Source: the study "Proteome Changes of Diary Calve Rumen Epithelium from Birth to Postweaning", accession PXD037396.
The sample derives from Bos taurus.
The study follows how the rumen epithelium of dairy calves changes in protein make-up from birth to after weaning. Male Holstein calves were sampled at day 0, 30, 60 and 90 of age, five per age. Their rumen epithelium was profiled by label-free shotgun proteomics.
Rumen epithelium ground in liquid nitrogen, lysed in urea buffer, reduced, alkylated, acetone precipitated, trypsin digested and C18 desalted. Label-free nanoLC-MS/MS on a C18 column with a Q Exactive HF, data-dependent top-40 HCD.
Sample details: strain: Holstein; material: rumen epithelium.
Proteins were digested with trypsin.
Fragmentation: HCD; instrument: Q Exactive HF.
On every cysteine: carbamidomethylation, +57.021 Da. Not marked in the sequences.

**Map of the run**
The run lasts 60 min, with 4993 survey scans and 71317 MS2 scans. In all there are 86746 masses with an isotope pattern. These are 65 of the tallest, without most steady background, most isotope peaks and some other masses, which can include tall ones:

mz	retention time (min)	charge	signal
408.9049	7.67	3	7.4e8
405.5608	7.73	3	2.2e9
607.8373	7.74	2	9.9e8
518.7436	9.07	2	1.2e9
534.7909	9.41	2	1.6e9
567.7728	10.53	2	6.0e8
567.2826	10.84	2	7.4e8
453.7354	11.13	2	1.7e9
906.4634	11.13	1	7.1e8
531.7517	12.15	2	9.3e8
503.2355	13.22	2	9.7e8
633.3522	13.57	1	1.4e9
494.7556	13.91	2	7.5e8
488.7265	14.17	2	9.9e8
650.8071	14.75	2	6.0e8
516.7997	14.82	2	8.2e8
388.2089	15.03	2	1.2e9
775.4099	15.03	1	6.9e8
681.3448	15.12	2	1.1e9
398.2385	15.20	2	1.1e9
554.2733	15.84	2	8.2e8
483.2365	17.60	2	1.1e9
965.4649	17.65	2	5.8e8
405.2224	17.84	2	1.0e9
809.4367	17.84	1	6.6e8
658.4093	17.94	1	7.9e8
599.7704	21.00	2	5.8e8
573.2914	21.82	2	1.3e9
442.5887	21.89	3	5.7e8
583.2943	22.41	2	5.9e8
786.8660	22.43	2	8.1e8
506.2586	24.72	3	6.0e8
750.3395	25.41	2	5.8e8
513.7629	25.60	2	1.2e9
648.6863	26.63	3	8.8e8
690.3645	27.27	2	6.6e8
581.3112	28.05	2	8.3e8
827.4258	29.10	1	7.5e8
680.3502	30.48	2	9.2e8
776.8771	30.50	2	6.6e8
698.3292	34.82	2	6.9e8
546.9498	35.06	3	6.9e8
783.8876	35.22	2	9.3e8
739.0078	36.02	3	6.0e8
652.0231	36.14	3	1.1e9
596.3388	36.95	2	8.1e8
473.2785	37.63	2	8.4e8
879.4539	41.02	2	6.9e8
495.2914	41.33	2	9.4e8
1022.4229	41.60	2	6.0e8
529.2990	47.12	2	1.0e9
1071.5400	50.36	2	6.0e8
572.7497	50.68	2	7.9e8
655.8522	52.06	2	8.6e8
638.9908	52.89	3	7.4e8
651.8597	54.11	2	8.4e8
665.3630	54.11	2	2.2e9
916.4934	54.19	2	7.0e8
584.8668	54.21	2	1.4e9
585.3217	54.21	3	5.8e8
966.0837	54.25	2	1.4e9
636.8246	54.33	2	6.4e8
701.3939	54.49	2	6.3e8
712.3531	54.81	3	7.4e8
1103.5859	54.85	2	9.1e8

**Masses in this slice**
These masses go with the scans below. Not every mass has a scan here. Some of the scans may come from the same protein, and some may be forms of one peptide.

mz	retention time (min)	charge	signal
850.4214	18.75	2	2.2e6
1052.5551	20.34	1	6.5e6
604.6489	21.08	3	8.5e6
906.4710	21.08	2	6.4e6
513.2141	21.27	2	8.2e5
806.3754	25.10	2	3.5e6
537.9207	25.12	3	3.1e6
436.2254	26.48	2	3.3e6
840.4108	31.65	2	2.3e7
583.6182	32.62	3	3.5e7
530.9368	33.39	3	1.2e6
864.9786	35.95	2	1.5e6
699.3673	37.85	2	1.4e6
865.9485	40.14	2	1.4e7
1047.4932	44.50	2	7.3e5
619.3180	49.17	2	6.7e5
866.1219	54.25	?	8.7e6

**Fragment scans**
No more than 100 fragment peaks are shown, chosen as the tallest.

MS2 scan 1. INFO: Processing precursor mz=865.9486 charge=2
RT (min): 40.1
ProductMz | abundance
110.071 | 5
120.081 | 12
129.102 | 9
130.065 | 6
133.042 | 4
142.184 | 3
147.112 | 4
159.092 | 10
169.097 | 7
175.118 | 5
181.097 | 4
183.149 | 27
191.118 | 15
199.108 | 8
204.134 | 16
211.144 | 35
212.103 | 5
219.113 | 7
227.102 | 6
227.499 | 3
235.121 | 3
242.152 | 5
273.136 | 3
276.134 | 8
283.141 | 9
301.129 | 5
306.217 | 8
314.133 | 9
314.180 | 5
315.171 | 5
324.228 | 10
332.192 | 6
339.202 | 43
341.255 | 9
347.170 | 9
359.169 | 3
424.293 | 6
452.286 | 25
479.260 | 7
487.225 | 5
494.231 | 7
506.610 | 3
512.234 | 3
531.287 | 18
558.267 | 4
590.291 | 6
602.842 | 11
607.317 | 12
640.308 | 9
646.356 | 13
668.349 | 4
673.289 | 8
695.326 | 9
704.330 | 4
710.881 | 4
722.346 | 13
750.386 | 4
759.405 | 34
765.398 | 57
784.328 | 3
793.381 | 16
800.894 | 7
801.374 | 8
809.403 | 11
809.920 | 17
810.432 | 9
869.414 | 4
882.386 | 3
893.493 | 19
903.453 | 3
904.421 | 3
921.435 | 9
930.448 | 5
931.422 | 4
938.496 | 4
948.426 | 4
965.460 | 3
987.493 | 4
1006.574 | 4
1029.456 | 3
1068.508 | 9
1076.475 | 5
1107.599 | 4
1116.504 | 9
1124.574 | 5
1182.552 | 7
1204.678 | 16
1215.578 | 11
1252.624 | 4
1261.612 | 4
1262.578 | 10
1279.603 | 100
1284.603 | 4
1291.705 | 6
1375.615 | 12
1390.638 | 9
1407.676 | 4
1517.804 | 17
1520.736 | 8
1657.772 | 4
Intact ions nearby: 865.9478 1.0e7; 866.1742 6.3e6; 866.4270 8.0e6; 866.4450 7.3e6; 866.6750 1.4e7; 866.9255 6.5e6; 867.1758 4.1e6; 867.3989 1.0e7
Peak identities: 147.112 [y1 +K], 204.134 [y2 +G], 332.192 [y3 +Q], 479.260 [y4 +F], 607.317 [y5 +Q], 722.346 [y6 +D], 793.381 [y7 +A], 921.435 [y8 +Q], 1068.508 [y9 +F], 1182.552 [y10 +N], 1279.603 [y11 +P], 640.308 [y11^2], 1407.676 [y12 +Q], 704.330 [y12^2], 1520.736 [y13 +L], 809.403 [y14^2 +P], 211.144 [b2 +IP], 324.228 [b3 +L], 452.286 [b4 +Q], 938.496 [b8], 1124.574 [b10 +AD], 1252.624 [b11 +Q], 129.102 [y1-H2O], 314.180 [y3-H2O], 590.291 [y5-NH3], 904.421 [y8-NH3], 1262.578 [y11-NH3], 1390.638 [y12-NH3], 695.326 [y12-H2O^2], 800.894 [y14-NH3^2], 306.217 [b3-H2O], 646.356 [b6-NH3], 183.149 [a2], 424.293 [a4], 212.103 [internal PN], 276.134 [internal FQ], 339.202 [internal PLQ], 347.170 [internal FQA], 359.169 [internal PNF], 487.225 [internal QPNF], 558.267 [internal PNFQA], 673.289 [internal PNFQAD], 120.081 [immonium F]
Peptide candidates: {"IPLQPNFQADQFQGK": 0.99}

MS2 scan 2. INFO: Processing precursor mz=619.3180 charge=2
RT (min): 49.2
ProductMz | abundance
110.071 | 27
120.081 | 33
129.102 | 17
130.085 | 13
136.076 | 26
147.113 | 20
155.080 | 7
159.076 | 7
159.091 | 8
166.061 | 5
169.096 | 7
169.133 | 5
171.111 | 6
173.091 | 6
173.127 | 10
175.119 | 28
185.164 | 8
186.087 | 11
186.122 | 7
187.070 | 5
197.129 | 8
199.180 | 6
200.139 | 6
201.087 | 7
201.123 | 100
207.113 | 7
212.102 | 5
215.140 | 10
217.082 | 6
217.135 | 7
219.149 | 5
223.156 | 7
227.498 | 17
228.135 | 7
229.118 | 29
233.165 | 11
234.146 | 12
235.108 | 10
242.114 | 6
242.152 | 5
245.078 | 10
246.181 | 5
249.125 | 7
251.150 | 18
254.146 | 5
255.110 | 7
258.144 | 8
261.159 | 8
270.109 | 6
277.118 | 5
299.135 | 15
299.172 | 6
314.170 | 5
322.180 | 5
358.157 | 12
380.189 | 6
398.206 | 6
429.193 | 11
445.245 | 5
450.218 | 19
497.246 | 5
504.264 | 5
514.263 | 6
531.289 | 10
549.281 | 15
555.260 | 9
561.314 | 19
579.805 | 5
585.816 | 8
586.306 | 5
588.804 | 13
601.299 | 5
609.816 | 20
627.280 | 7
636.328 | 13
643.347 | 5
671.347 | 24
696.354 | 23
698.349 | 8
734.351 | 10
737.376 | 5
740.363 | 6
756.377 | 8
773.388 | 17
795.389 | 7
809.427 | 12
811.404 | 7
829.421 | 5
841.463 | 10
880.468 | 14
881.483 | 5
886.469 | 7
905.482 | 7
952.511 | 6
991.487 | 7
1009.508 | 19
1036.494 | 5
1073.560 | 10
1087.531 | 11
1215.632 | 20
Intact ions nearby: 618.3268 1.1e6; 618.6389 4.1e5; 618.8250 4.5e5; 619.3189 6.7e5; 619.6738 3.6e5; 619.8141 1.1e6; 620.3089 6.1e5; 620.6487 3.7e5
Peak identities: 147.113 [y1 +K], 234.146 [y2 +S], 450.218 [y4 +SE], 549.281 [y5 +V], 696.354 [y6 +F], 809.427 [y7 +L], 880.468 [y8 +A], 1009.508 [y9 +E], 229.118 [b2 +DI], 358.157 [b3 +E], 429.193 [b4 +A], 129.102 [y1-H2O], 130.085 [y1-NH3], 991.487 [y9-H2O], 671.347 [b6-H2O], 201.123 [a2], 314.170 [internal IEA], 120.081 [immonium F]
Peptide candidates: {"DIEALFVSESK": 0.99}

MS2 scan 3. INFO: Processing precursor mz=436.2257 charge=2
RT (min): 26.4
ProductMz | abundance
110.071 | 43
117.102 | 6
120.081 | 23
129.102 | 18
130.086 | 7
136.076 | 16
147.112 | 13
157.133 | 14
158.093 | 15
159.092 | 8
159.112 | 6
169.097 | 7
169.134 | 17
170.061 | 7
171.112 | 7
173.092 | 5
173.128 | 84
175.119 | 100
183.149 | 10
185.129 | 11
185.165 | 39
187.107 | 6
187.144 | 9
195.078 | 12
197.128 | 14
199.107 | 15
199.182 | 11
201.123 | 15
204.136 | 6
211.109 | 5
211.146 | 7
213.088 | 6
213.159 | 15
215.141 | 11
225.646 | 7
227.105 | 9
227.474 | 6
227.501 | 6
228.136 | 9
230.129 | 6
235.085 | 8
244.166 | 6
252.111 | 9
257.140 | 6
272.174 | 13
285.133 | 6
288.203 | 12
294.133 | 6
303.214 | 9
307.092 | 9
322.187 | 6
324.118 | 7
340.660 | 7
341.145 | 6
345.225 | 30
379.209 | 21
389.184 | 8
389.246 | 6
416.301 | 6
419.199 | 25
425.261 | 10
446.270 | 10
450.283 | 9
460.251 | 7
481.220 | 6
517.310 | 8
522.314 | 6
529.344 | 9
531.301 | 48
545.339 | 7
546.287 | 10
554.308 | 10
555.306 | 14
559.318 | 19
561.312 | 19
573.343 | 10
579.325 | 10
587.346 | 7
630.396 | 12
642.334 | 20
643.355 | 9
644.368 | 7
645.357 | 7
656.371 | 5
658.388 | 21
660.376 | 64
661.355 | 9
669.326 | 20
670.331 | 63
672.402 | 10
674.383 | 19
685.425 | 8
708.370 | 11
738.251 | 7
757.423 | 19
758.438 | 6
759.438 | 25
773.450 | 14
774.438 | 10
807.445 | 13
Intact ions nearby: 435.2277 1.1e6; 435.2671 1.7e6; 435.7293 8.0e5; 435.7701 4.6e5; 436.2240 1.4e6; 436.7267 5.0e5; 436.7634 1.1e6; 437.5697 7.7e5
Peak identities: 175.119 [y1 +R], 288.203 [y2 +L], 345.225 [y3 +G], 531.301 [y4 +W], 341.145 [b3 +NPE], 158.093 [y1-NH3], 642.334 [y5-H2O], 195.078 [b2-NH3], 324.118 [b3-NH3], 159.092 [immonium W]
Peptide candidates: {"NPEWGLR": 0.80}

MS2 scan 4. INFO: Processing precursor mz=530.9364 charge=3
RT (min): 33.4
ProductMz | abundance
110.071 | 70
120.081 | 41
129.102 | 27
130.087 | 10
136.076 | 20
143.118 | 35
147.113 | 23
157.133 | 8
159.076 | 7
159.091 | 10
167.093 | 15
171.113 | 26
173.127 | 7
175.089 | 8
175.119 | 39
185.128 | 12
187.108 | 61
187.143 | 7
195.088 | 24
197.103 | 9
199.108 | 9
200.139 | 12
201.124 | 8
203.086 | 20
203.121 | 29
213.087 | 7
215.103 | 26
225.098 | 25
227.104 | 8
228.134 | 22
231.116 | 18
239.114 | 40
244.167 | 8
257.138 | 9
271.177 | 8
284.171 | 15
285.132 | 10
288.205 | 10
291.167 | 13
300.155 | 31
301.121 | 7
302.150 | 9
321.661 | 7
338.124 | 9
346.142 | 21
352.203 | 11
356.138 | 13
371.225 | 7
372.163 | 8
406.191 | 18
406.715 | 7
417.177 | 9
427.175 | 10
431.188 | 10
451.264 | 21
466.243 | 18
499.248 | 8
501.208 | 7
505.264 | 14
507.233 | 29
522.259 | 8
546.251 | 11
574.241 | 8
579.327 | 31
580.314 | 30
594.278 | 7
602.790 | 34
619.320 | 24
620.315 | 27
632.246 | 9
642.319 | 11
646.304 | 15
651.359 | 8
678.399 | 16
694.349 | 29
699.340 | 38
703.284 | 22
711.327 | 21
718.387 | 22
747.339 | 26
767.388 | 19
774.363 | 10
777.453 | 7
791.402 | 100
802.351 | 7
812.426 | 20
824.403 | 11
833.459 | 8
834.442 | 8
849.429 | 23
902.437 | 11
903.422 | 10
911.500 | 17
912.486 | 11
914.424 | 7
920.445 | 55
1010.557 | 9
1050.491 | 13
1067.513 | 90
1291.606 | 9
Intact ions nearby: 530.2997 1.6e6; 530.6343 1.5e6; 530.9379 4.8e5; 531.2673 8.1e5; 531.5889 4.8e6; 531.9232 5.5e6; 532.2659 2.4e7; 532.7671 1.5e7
Peak identities: 175.119 [y1 +R], 406.191 [y3 +CA], 507.233 [y4 +T], 620.315 [y5 +L], 767.388 [y6 +F], 499.248 [b5], 711.327 [b7 +PD], 824.403 [b8 +I], 302.150 [y5-NH3^2], 602.790 [y10-NH3^2], 352.203 [b4-H2O], 120.081 [immonium F]
Peptide candidates: {"SGKPEPDIFLTCAR": 0.90}
Apparently also in the isolation window: VAMSHFEPNEYIR (3+), giving 171.113 [b2], 451.264 [y3], 694.349 [y5], 791.402 [y6], 802.351 [b7], 920.445 [y7], 1067.513 [y8], 1291.606 [y10]

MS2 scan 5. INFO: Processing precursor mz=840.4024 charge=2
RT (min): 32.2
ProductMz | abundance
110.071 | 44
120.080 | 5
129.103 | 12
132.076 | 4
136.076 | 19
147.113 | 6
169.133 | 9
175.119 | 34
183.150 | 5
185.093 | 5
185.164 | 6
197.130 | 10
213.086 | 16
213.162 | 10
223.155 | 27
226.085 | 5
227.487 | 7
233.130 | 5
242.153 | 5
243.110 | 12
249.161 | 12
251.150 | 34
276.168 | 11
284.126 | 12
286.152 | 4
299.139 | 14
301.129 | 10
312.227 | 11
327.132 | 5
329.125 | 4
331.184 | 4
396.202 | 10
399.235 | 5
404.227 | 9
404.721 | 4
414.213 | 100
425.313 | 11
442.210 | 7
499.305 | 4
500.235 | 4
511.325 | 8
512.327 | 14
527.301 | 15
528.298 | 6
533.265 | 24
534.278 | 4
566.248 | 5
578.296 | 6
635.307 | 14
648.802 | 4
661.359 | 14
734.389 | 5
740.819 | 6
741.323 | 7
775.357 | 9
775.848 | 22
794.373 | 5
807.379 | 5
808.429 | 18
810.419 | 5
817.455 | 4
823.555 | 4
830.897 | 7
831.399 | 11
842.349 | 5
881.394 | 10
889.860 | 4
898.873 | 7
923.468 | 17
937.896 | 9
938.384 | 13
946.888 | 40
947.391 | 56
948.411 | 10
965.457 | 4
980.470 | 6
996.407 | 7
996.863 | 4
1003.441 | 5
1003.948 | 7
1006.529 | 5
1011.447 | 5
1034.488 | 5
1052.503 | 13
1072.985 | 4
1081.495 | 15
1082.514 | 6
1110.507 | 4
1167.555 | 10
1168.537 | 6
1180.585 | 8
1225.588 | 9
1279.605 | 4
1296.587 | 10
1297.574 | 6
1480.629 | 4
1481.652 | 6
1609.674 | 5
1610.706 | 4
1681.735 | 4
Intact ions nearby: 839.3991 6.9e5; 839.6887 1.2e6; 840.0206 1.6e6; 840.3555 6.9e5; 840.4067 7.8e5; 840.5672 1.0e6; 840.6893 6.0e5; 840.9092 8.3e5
Peak identities: 147.113 [y1 +K], 566.248 [y4 +CQM], 794.373 [y6 +VE], 881.394 [y7 +S], 980.470 [y8 +V], 1081.495 [y9 +T], 1180.585 [y10 +V], 500.235 [b5], 129.103 [y1-H2O], 831.399 [parent-H2O^2]
Peptide candidates: {"SSEPVVTVSVECQMK": 0.90}

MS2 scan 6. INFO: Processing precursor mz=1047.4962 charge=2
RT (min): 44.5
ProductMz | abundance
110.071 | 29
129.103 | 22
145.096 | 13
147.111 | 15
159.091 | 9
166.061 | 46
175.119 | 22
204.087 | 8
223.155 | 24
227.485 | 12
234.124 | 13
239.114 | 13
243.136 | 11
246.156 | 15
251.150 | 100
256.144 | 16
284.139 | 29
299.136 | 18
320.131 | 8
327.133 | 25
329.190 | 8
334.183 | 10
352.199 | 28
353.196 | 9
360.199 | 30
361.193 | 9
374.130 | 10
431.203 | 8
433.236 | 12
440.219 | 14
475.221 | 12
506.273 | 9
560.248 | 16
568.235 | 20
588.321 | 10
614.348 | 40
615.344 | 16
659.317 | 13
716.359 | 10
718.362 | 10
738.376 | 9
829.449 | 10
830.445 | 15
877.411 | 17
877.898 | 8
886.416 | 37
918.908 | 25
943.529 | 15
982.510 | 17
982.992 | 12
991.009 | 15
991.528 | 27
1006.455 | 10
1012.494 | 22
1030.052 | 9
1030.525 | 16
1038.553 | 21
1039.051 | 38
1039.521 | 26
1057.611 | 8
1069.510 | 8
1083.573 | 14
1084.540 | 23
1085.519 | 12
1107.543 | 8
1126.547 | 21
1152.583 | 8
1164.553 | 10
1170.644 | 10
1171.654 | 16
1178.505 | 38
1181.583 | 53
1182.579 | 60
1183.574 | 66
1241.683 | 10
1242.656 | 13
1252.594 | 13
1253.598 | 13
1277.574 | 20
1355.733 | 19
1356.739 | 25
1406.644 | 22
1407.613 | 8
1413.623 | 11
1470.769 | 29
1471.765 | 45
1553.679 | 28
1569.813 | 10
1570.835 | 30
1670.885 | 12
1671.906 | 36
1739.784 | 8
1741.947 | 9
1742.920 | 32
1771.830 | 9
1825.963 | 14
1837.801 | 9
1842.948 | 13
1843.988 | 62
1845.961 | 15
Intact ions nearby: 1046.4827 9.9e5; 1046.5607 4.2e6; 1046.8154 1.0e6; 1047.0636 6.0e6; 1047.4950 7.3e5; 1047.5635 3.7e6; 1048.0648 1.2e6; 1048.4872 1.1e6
Peak identities: 147.111 [y1 +K], 614.348 [y5], 1084.540 [y10], 1181.583 [y11 +P], 1252.594 [y12 +A], 327.133 [b2 +YY], 440.219 [b3 +L], 1164.553 [b10], 129.103 [y1-H2O], 299.136 [a2], 1182.579 [y11 iso1], 1183.574 [y11 iso2], 1253.598 [y12 iso1]
Peptide candidates: {"YYLELCAPPGNSDPEQLK": 0.90}

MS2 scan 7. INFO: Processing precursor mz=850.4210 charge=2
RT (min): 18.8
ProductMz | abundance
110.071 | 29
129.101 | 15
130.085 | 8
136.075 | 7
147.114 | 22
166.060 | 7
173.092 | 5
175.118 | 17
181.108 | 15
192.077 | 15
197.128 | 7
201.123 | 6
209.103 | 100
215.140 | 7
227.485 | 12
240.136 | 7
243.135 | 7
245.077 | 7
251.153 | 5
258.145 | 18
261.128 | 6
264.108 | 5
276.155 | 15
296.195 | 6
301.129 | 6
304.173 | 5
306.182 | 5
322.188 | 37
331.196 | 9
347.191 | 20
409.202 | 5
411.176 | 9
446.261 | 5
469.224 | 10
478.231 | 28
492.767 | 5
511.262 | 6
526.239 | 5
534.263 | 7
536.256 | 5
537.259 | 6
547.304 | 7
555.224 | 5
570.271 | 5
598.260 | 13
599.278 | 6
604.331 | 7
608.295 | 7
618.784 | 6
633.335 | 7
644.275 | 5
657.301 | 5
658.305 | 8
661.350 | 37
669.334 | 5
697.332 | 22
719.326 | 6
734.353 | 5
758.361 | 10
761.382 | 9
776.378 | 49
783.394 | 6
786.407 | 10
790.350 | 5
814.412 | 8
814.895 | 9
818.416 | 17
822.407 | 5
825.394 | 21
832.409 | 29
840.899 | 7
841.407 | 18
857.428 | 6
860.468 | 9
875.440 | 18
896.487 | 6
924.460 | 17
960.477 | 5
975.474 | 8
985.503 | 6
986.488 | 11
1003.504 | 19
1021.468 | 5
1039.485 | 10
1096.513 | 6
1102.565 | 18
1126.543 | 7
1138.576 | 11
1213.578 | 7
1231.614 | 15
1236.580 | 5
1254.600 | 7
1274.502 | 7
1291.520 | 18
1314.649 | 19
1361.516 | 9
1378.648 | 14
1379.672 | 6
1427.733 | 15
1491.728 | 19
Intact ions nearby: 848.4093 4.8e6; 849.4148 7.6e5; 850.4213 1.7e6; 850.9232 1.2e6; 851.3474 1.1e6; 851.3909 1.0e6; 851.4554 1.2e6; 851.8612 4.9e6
Peak identities: 147.114 [y1 +K], 276.155 [y2 +E], 347.191 [y3 +A], 446.261 [y4 +V], 547.304 [y5 +T], 604.331 [y6 +G], 661.350 [y7 +G], 776.378 [y8 +N[Deamidated]], 875.440 [y9 +V], 1003.504 [y10 +Q], 1102.565 [y11 +V], 1231.614 [y12 +E], 1378.648 [y13 +M[Oxidation]], 1491.728 [y14 +L], 814.895 [y15^2 +H], 209.103 [b2 +AH], 322.188 [b3 +L], 469.224 [b4 +M[Oxidation]], 598.260 [b5 +E], 697.332 [b6 +V], 825.394 [b7 +Q], 924.460 [b8 +V], 1039.485 [b9 +N[Deamidated]], 1096.513 [b10 +G], 1254.600 [b12 +GT], 129.101 [y1-H2O], 130.085 [y1-NH3], 258.145 [y2-H2O], 758.361 [y8-H2O], 857.428 [y9-H2O], 985.503 [y10-H2O], 986.488 [y10-NH3], 1314.649 [y13-CH4SO], 1427.733 [y14-CH4SO], 304.173 [b3-H2O], 534.263 [b5-CH4SO], 633.335 [b6-CH4SO], 1021.468 [b9-H2O], 1236.580 [b12-H2O], 618.784 [b12-H2O^2], 181.108 [a2], 570.271 [a5], 669.334 [a6], 818.416 [parent-CH4SO^2], 841.407 [parent-H2O^2], 201.123 [internal TV], 261.128 [internal LM[Oxidation]], 110.071 [immonium H]
Peptide candidates: {"AHLM[Oxidation]EVQVN[Deamidated]GGTVAEK": 0.99}

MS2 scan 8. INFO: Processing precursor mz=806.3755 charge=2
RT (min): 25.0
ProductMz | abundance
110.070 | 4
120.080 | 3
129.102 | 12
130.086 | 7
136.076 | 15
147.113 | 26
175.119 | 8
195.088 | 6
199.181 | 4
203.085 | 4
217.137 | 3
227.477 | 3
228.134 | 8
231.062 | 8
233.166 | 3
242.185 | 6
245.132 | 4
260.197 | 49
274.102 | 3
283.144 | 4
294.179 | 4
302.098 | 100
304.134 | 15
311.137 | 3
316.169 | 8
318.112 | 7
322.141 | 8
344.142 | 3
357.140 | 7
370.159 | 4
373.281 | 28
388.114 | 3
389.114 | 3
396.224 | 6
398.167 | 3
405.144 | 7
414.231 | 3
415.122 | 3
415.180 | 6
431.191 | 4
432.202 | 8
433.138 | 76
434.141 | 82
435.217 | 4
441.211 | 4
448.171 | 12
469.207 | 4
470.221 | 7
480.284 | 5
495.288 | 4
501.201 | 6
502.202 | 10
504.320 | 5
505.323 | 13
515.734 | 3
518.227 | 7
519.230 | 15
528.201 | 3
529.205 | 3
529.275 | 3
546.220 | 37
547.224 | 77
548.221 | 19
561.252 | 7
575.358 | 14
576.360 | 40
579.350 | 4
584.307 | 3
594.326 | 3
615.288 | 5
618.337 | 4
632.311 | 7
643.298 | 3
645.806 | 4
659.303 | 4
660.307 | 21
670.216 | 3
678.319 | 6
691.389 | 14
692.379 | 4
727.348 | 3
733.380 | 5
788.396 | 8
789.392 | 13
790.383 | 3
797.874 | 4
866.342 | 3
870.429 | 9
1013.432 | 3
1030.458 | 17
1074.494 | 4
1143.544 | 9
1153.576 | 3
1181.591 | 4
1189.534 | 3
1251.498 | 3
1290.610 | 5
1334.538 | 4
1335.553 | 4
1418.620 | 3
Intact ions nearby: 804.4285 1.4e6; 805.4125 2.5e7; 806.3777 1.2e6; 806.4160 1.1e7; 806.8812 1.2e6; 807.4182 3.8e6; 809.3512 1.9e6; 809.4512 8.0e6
Peak identities: 147.113 [y1 +K], 260.197 [y2 +I], 618.337 [y5 +QET], 733.380 [y6 +D], 870.429 [y7 +H], 1030.458 [y8 +C], 515.734 [y8^2], 1143.544 [y9 +I], 1290.610 [y10 +F], 645.806 [y10^2], 727.348 [y11^2 +Y], 322.141 [b3 +ASY], 469.207 [b4 +F], 1251.498 [b10], 129.102 [y1-H2O], 130.086 [y1-NH3], 242.185 [y2-H2O], 1013.432 [y8-NH3], 304.134 [b3-H2O], 431.191 [b7-H2O^2], 1334.538 [b11-H2O], 441.211 [a4], 797.874 [parent-NH3^2], 110.070 [immonium H], 120.080 [immonium F], 136.076 [immonium Y], 1335.553 [b11-H2O iso1]
Peptide candidates: {"ASYFICHDQETIK": 0.99}

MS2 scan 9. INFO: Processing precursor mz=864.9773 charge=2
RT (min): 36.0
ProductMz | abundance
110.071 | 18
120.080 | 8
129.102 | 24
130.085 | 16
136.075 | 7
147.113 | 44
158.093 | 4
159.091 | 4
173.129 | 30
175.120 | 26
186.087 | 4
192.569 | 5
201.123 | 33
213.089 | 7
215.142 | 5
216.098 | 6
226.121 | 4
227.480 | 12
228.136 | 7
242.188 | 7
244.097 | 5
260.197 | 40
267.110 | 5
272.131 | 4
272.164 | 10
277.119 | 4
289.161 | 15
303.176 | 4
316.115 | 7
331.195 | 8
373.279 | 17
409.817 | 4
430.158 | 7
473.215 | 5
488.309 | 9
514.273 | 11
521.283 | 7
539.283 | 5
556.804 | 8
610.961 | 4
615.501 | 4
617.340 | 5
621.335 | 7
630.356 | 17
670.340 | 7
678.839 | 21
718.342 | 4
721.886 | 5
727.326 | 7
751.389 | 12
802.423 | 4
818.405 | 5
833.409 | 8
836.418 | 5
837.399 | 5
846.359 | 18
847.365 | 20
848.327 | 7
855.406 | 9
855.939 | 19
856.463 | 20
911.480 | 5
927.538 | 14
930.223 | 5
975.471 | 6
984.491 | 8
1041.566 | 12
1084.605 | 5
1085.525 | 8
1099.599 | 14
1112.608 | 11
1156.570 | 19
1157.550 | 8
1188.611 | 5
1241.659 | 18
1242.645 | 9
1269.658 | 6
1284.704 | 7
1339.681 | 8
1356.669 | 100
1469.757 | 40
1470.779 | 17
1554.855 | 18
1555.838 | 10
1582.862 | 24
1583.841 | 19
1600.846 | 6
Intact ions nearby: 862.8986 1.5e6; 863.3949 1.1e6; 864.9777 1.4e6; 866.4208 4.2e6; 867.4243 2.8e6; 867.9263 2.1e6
Peak identities: 147.113 [y1 +K], 260.197 [y2 +L], 373.279 [y3 +L], 488.309 [y4 +D], 617.340 [y5 +E], 802.423 [y7 +NA], 1099.599 [y10 +PTV], 201.123 [b2 +SL], 272.164 [b3 +A], 630.356 [b6 +TTR], 927.538 [b9 +PTV], 1041.566 [b10 +N], 521.283 [b10^2], 1112.608 [b11 +A], 556.804 [b11^2], 1241.659 [b12 +E], 621.335 [b12^2], 1356.669 [b13 +D], 678.839 [b13^2], 1469.757 [b14 +L], 1582.862 [b15 +L], 129.102 [y1-H2O], 130.085 [y1-NH3], 670.340 [b13-NH3^2], 173.129 [a2], 1084.605 [a11], 1554.855 [a15], 856.463 [parent-NH3^2], 158.093 [internal NA-CO], 186.087 [internal NA], 316.115 [internal AED], 430.158 [internal NAED]
Peptide candidates: {"SLATTRPTVNAEDLLK": 0.99}

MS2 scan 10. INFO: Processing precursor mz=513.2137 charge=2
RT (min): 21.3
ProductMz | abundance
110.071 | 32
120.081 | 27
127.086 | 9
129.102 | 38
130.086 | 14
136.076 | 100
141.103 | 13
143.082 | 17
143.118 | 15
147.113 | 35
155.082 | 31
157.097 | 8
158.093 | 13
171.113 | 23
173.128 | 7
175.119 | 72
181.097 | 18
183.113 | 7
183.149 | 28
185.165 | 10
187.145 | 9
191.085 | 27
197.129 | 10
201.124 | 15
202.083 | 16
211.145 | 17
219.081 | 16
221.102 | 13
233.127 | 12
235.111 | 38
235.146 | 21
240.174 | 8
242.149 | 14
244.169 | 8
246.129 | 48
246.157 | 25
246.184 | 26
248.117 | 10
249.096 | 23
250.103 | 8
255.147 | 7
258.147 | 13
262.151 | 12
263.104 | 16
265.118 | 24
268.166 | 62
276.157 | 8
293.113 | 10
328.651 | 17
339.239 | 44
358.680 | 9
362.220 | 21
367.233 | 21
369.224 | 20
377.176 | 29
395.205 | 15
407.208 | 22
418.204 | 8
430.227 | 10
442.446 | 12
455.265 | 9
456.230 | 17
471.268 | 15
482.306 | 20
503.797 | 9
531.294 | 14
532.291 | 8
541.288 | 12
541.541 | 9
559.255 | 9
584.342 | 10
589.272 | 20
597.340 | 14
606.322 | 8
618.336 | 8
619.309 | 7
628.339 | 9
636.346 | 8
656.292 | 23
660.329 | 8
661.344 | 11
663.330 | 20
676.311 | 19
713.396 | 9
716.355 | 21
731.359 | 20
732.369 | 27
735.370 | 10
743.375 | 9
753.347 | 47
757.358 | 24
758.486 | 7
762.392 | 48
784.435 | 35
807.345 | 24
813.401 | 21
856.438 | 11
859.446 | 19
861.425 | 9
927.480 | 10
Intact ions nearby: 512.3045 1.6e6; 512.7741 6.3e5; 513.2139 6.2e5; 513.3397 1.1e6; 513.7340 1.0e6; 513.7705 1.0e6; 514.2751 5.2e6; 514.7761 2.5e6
Peak identities: 175.119 [y1 +R], 589.272 [y5], 676.311 [y6 +S], 807.345 [y7 +M], 219.081 [b2 +SM], 158.093 [y1-NH3], 191.085 [a2]
Peptide candidates: {"SMMSPMADR": 0.60}

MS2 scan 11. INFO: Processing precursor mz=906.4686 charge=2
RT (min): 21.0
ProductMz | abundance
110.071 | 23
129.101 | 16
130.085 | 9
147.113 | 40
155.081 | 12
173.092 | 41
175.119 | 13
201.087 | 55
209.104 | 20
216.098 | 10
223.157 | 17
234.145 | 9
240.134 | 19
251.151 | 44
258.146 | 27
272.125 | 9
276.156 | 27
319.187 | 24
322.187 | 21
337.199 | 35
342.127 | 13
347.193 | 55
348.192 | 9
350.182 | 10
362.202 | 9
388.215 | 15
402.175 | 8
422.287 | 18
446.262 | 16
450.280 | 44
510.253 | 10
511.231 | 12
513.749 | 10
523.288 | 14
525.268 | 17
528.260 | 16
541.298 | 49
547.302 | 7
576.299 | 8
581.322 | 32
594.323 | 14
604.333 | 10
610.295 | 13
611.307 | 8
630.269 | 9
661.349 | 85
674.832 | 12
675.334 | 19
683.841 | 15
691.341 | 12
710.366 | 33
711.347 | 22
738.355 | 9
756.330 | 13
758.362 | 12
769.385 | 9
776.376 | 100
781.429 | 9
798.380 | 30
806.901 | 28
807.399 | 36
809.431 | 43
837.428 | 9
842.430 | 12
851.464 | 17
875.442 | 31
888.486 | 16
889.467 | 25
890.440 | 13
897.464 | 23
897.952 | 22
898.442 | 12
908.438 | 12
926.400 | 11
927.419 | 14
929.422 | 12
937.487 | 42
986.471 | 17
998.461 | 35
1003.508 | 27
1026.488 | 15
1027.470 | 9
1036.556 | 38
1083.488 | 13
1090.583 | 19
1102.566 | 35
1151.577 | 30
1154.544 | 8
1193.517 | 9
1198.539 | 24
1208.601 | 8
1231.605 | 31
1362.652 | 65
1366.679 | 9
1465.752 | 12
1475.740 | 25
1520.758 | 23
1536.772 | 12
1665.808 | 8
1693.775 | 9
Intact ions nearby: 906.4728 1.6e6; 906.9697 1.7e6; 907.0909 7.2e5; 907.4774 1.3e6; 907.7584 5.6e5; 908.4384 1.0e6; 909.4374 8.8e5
Relative to scan 7, the neutral mass is about 112.10 Da heavier. Shared peaks include scan 7's y5, y6, y7, y8, y9, y10, y11 and y12. Shifted by that mass: scan 7's b4 to 581.322 (b5 here), b5 to 710.366 (b6 here), b6 to 809.431 (b7 here), b7 to 937.487 (b8 here), b8 to 1036.556 (b9 here).
Peak identities: 147.113 [y1 +K], 276.156 [y2 +E], 347.193 [y3 +A], 446.262 [y4 +V], 547.302 [y5 +T], 604.333 [y6 +G], 661.349 [y7 +G], 776.376 [y8 +N[Deamidated]], 875.442 [y9 +V], 1003.508 [y10 +Q], 1102.566 [y11 +V], 1231.605 [y12 +E], 1362.652 [y13 +M], 1475.740 [y14 +L], 806.901 [y15^2 +H], 842.430 [y16^2 +A], 337.199 [b3 +KAH], 450.280 [b4 +L], 581.322 [b5 +M], 710.366 [b6 +E], 809.431 [b7 +V], 937.487 [b8 +Q], 1036.556 [b9 +V], 1151.577 [b10 +N[Deamidated]], 576.299 [b10^2], 1208.601 [b11 +G], 1366.679 [b13 +GT], 683.841 [b13^2], 1465.752 [b14 +V], 1536.772 [b15 +A], 1665.808 [b16 +E], 129.101 [y1-H2O], 130.085 [y1-NH3], 258.146 [y2-H2O], 758.362 [y8-H2O], 986.471 [y10-NH3], 798.380 [y15-NH3^2], 319.187 [b3-H2O], 674.832 [b13-H2O^2], 675.334 [b13-NH3^2], 422.287 [a4], 897.464 [parent-H2O^2], 897.952 [parent-NH3^2], 173.092 [internal AE-CO], 201.087 [internal AE], 209.104 [internal AH], 216.098 [internal GGT], 251.151 [internal HL], 272.125 [internal VN[Deamidated]G], 322.187 [internal AHL], 511.231 [internal HLME], 110.071 [immonium H], 807.399 [y15^2 iso1]
Peptide candidates: {"KAHLMEVQVN[Deamidated]GGTVAEK": 0.99}

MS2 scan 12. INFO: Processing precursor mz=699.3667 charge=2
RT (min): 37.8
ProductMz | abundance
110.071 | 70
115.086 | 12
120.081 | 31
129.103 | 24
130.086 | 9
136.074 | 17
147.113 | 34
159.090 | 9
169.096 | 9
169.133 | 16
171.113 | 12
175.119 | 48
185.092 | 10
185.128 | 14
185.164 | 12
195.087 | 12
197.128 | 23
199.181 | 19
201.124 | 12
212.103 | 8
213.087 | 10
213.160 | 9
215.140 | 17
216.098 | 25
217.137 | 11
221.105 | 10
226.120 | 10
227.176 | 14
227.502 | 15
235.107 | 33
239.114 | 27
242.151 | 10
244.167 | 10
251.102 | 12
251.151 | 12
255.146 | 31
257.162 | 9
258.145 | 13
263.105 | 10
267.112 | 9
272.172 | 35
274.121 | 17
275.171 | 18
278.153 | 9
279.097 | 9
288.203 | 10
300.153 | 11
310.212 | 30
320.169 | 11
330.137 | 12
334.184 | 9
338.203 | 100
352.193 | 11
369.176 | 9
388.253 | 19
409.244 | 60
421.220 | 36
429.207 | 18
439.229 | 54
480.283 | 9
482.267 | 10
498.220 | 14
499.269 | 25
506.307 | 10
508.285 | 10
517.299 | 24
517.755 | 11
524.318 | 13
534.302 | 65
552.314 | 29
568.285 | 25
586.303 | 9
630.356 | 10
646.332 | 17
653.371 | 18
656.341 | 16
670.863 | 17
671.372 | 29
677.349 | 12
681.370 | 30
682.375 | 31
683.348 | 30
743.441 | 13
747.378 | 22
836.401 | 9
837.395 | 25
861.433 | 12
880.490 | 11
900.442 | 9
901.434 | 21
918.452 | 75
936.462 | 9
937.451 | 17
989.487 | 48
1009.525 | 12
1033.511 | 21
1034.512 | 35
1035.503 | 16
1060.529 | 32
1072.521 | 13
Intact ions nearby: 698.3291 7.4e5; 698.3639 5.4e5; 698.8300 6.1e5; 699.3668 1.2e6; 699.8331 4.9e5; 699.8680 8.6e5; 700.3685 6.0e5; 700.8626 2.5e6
Peak identities: 147.113 [y1 +K], 275.171 [y2 +Q], 388.253 [y3 +L], 517.299 [y4 +E], 646.332 [y5 +E], 747.378 [y6 +T], 861.433 [y7 +N], 918.452 [y8 +G], 989.487 [y9 +A], 1060.529 [y10 +A], 338.203 [b3 +[Gln->pyro-Glu]-QLI], 409.244 [b4 +A], 480.283 [b5 +A], 129.103 [y1-H2O], 130.086 [y1-NH3], 257.162 [y2-H2O], 258.145 [y2-NH3], 900.442 [y8-H2O], 901.434 [y8-NH3], 197.128 [a2], 310.212 [a3]
Peptide candidates: {"[Gln->pyro-Glu]-QLIAAGNTEELQK": 0.99}

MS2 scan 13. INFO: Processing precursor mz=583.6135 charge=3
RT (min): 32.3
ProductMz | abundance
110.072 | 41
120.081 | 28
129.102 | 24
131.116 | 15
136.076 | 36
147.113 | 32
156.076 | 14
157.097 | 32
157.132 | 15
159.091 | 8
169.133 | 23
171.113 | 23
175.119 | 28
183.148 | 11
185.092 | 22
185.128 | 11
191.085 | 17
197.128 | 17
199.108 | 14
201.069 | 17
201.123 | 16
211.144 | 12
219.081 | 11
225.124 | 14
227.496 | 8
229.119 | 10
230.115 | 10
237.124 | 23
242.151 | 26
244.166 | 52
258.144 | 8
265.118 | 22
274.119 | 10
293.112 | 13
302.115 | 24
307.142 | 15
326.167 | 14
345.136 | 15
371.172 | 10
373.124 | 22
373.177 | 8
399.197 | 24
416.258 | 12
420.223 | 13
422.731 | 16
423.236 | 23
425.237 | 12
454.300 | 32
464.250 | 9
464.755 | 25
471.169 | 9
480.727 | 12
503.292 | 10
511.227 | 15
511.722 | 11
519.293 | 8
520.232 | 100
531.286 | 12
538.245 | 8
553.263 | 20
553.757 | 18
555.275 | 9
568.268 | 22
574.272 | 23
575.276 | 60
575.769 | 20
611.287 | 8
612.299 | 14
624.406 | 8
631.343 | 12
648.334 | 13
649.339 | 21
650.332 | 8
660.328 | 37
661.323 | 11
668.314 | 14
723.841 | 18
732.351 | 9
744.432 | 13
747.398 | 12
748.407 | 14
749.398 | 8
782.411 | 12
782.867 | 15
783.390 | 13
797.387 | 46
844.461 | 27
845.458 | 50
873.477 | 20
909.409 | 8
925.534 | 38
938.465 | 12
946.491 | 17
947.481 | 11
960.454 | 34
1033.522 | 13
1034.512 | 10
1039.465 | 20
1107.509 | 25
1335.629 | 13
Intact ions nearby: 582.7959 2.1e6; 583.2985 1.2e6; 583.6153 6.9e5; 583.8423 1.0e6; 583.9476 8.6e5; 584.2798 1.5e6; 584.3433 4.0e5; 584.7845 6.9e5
Peak identities: 175.119 [y1 +R], 416.258 [y3 +QI], 531.286 [y4 +D], 660.328 [y5 +E], 797.387 [y6 +H], 399.197 [y6^2], 960.454 [y7 +Y], 480.727 [y7^2], 1107.509 [y8 +F], 1335.629 [y10 +DI], 668.314 [y10^2], 732.351 [y11^2 +Q], 782.867 [y12^2 +T], 185.092 [b2 +SP], 723.841 [y11-NH3^2], 157.097 [a2], 258.144 [a3], 345.136 [internal TQD], 555.275 [internal PTQDI], 110.072 [immonium H], 120.081 [immonium F], 136.076 [immonium Y]
Peptide candidates: {"SPTQDIFYHEDQIR": 0.99}
Apparently also in the isolation window: MSTPVEVLCK (2+), giving 147.113 [y1], 219.081 [b2], 307.142 [y2], 420.223 [y3], 519.293 [y4], 648.334 [y5], 844.461 [y7]

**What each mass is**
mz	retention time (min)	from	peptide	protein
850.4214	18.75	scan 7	AHLM[Oxidation]EVQVN[Deamidated]GGTVAEK	RPL3
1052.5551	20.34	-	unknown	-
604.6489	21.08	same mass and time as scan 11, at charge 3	KAHLMEVQVN[Deamidated]GGTVAEK	RPL3
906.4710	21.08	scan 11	KAHLMEVQVN[Deamidated]GGTVAEK	RPL3
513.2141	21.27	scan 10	SMMSPMADR (uncertain)	SON, if the peptide is right
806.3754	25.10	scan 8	ASYFICHDQETIK	PGM2
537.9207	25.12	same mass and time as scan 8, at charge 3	ASYFICHDQETIK	PGM2
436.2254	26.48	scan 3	NPEWGLR (uncertain)	METTL26, if the peptide is right
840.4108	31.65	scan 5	SSEPVVTVSVECQMK	SON
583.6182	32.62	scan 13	SPTQDIFYHEDQIR	MRPS23
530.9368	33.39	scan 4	SGKPEPDIFLTCAR	PUDP
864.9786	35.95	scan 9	SLATTRPTVNAEDLLK	a variant or close relative of VPS4B
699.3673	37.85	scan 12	[Gln->pyro-Glu]-QLIAAGNTEELQK	PGM2
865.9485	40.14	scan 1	IPLQPNFQADQFQGK	LCN2
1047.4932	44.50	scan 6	YYLELCAPPGNSDPEQLK	PGM2
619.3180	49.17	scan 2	DIEALFVSESK	CFB
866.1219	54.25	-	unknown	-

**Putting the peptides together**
- Scans 6, 8 and 12: 3 peptides of PGM2 protein (PGM2, A6QQ11). These scans cover residues 52-64, 494-506 and 583-600 of its 627 residues.
- Scans 7 and 11: 2 peptides of Large ribosomal subunit protein uL3 (RPL3, P39872). These scans cover residues 177-193 of its 403 residues.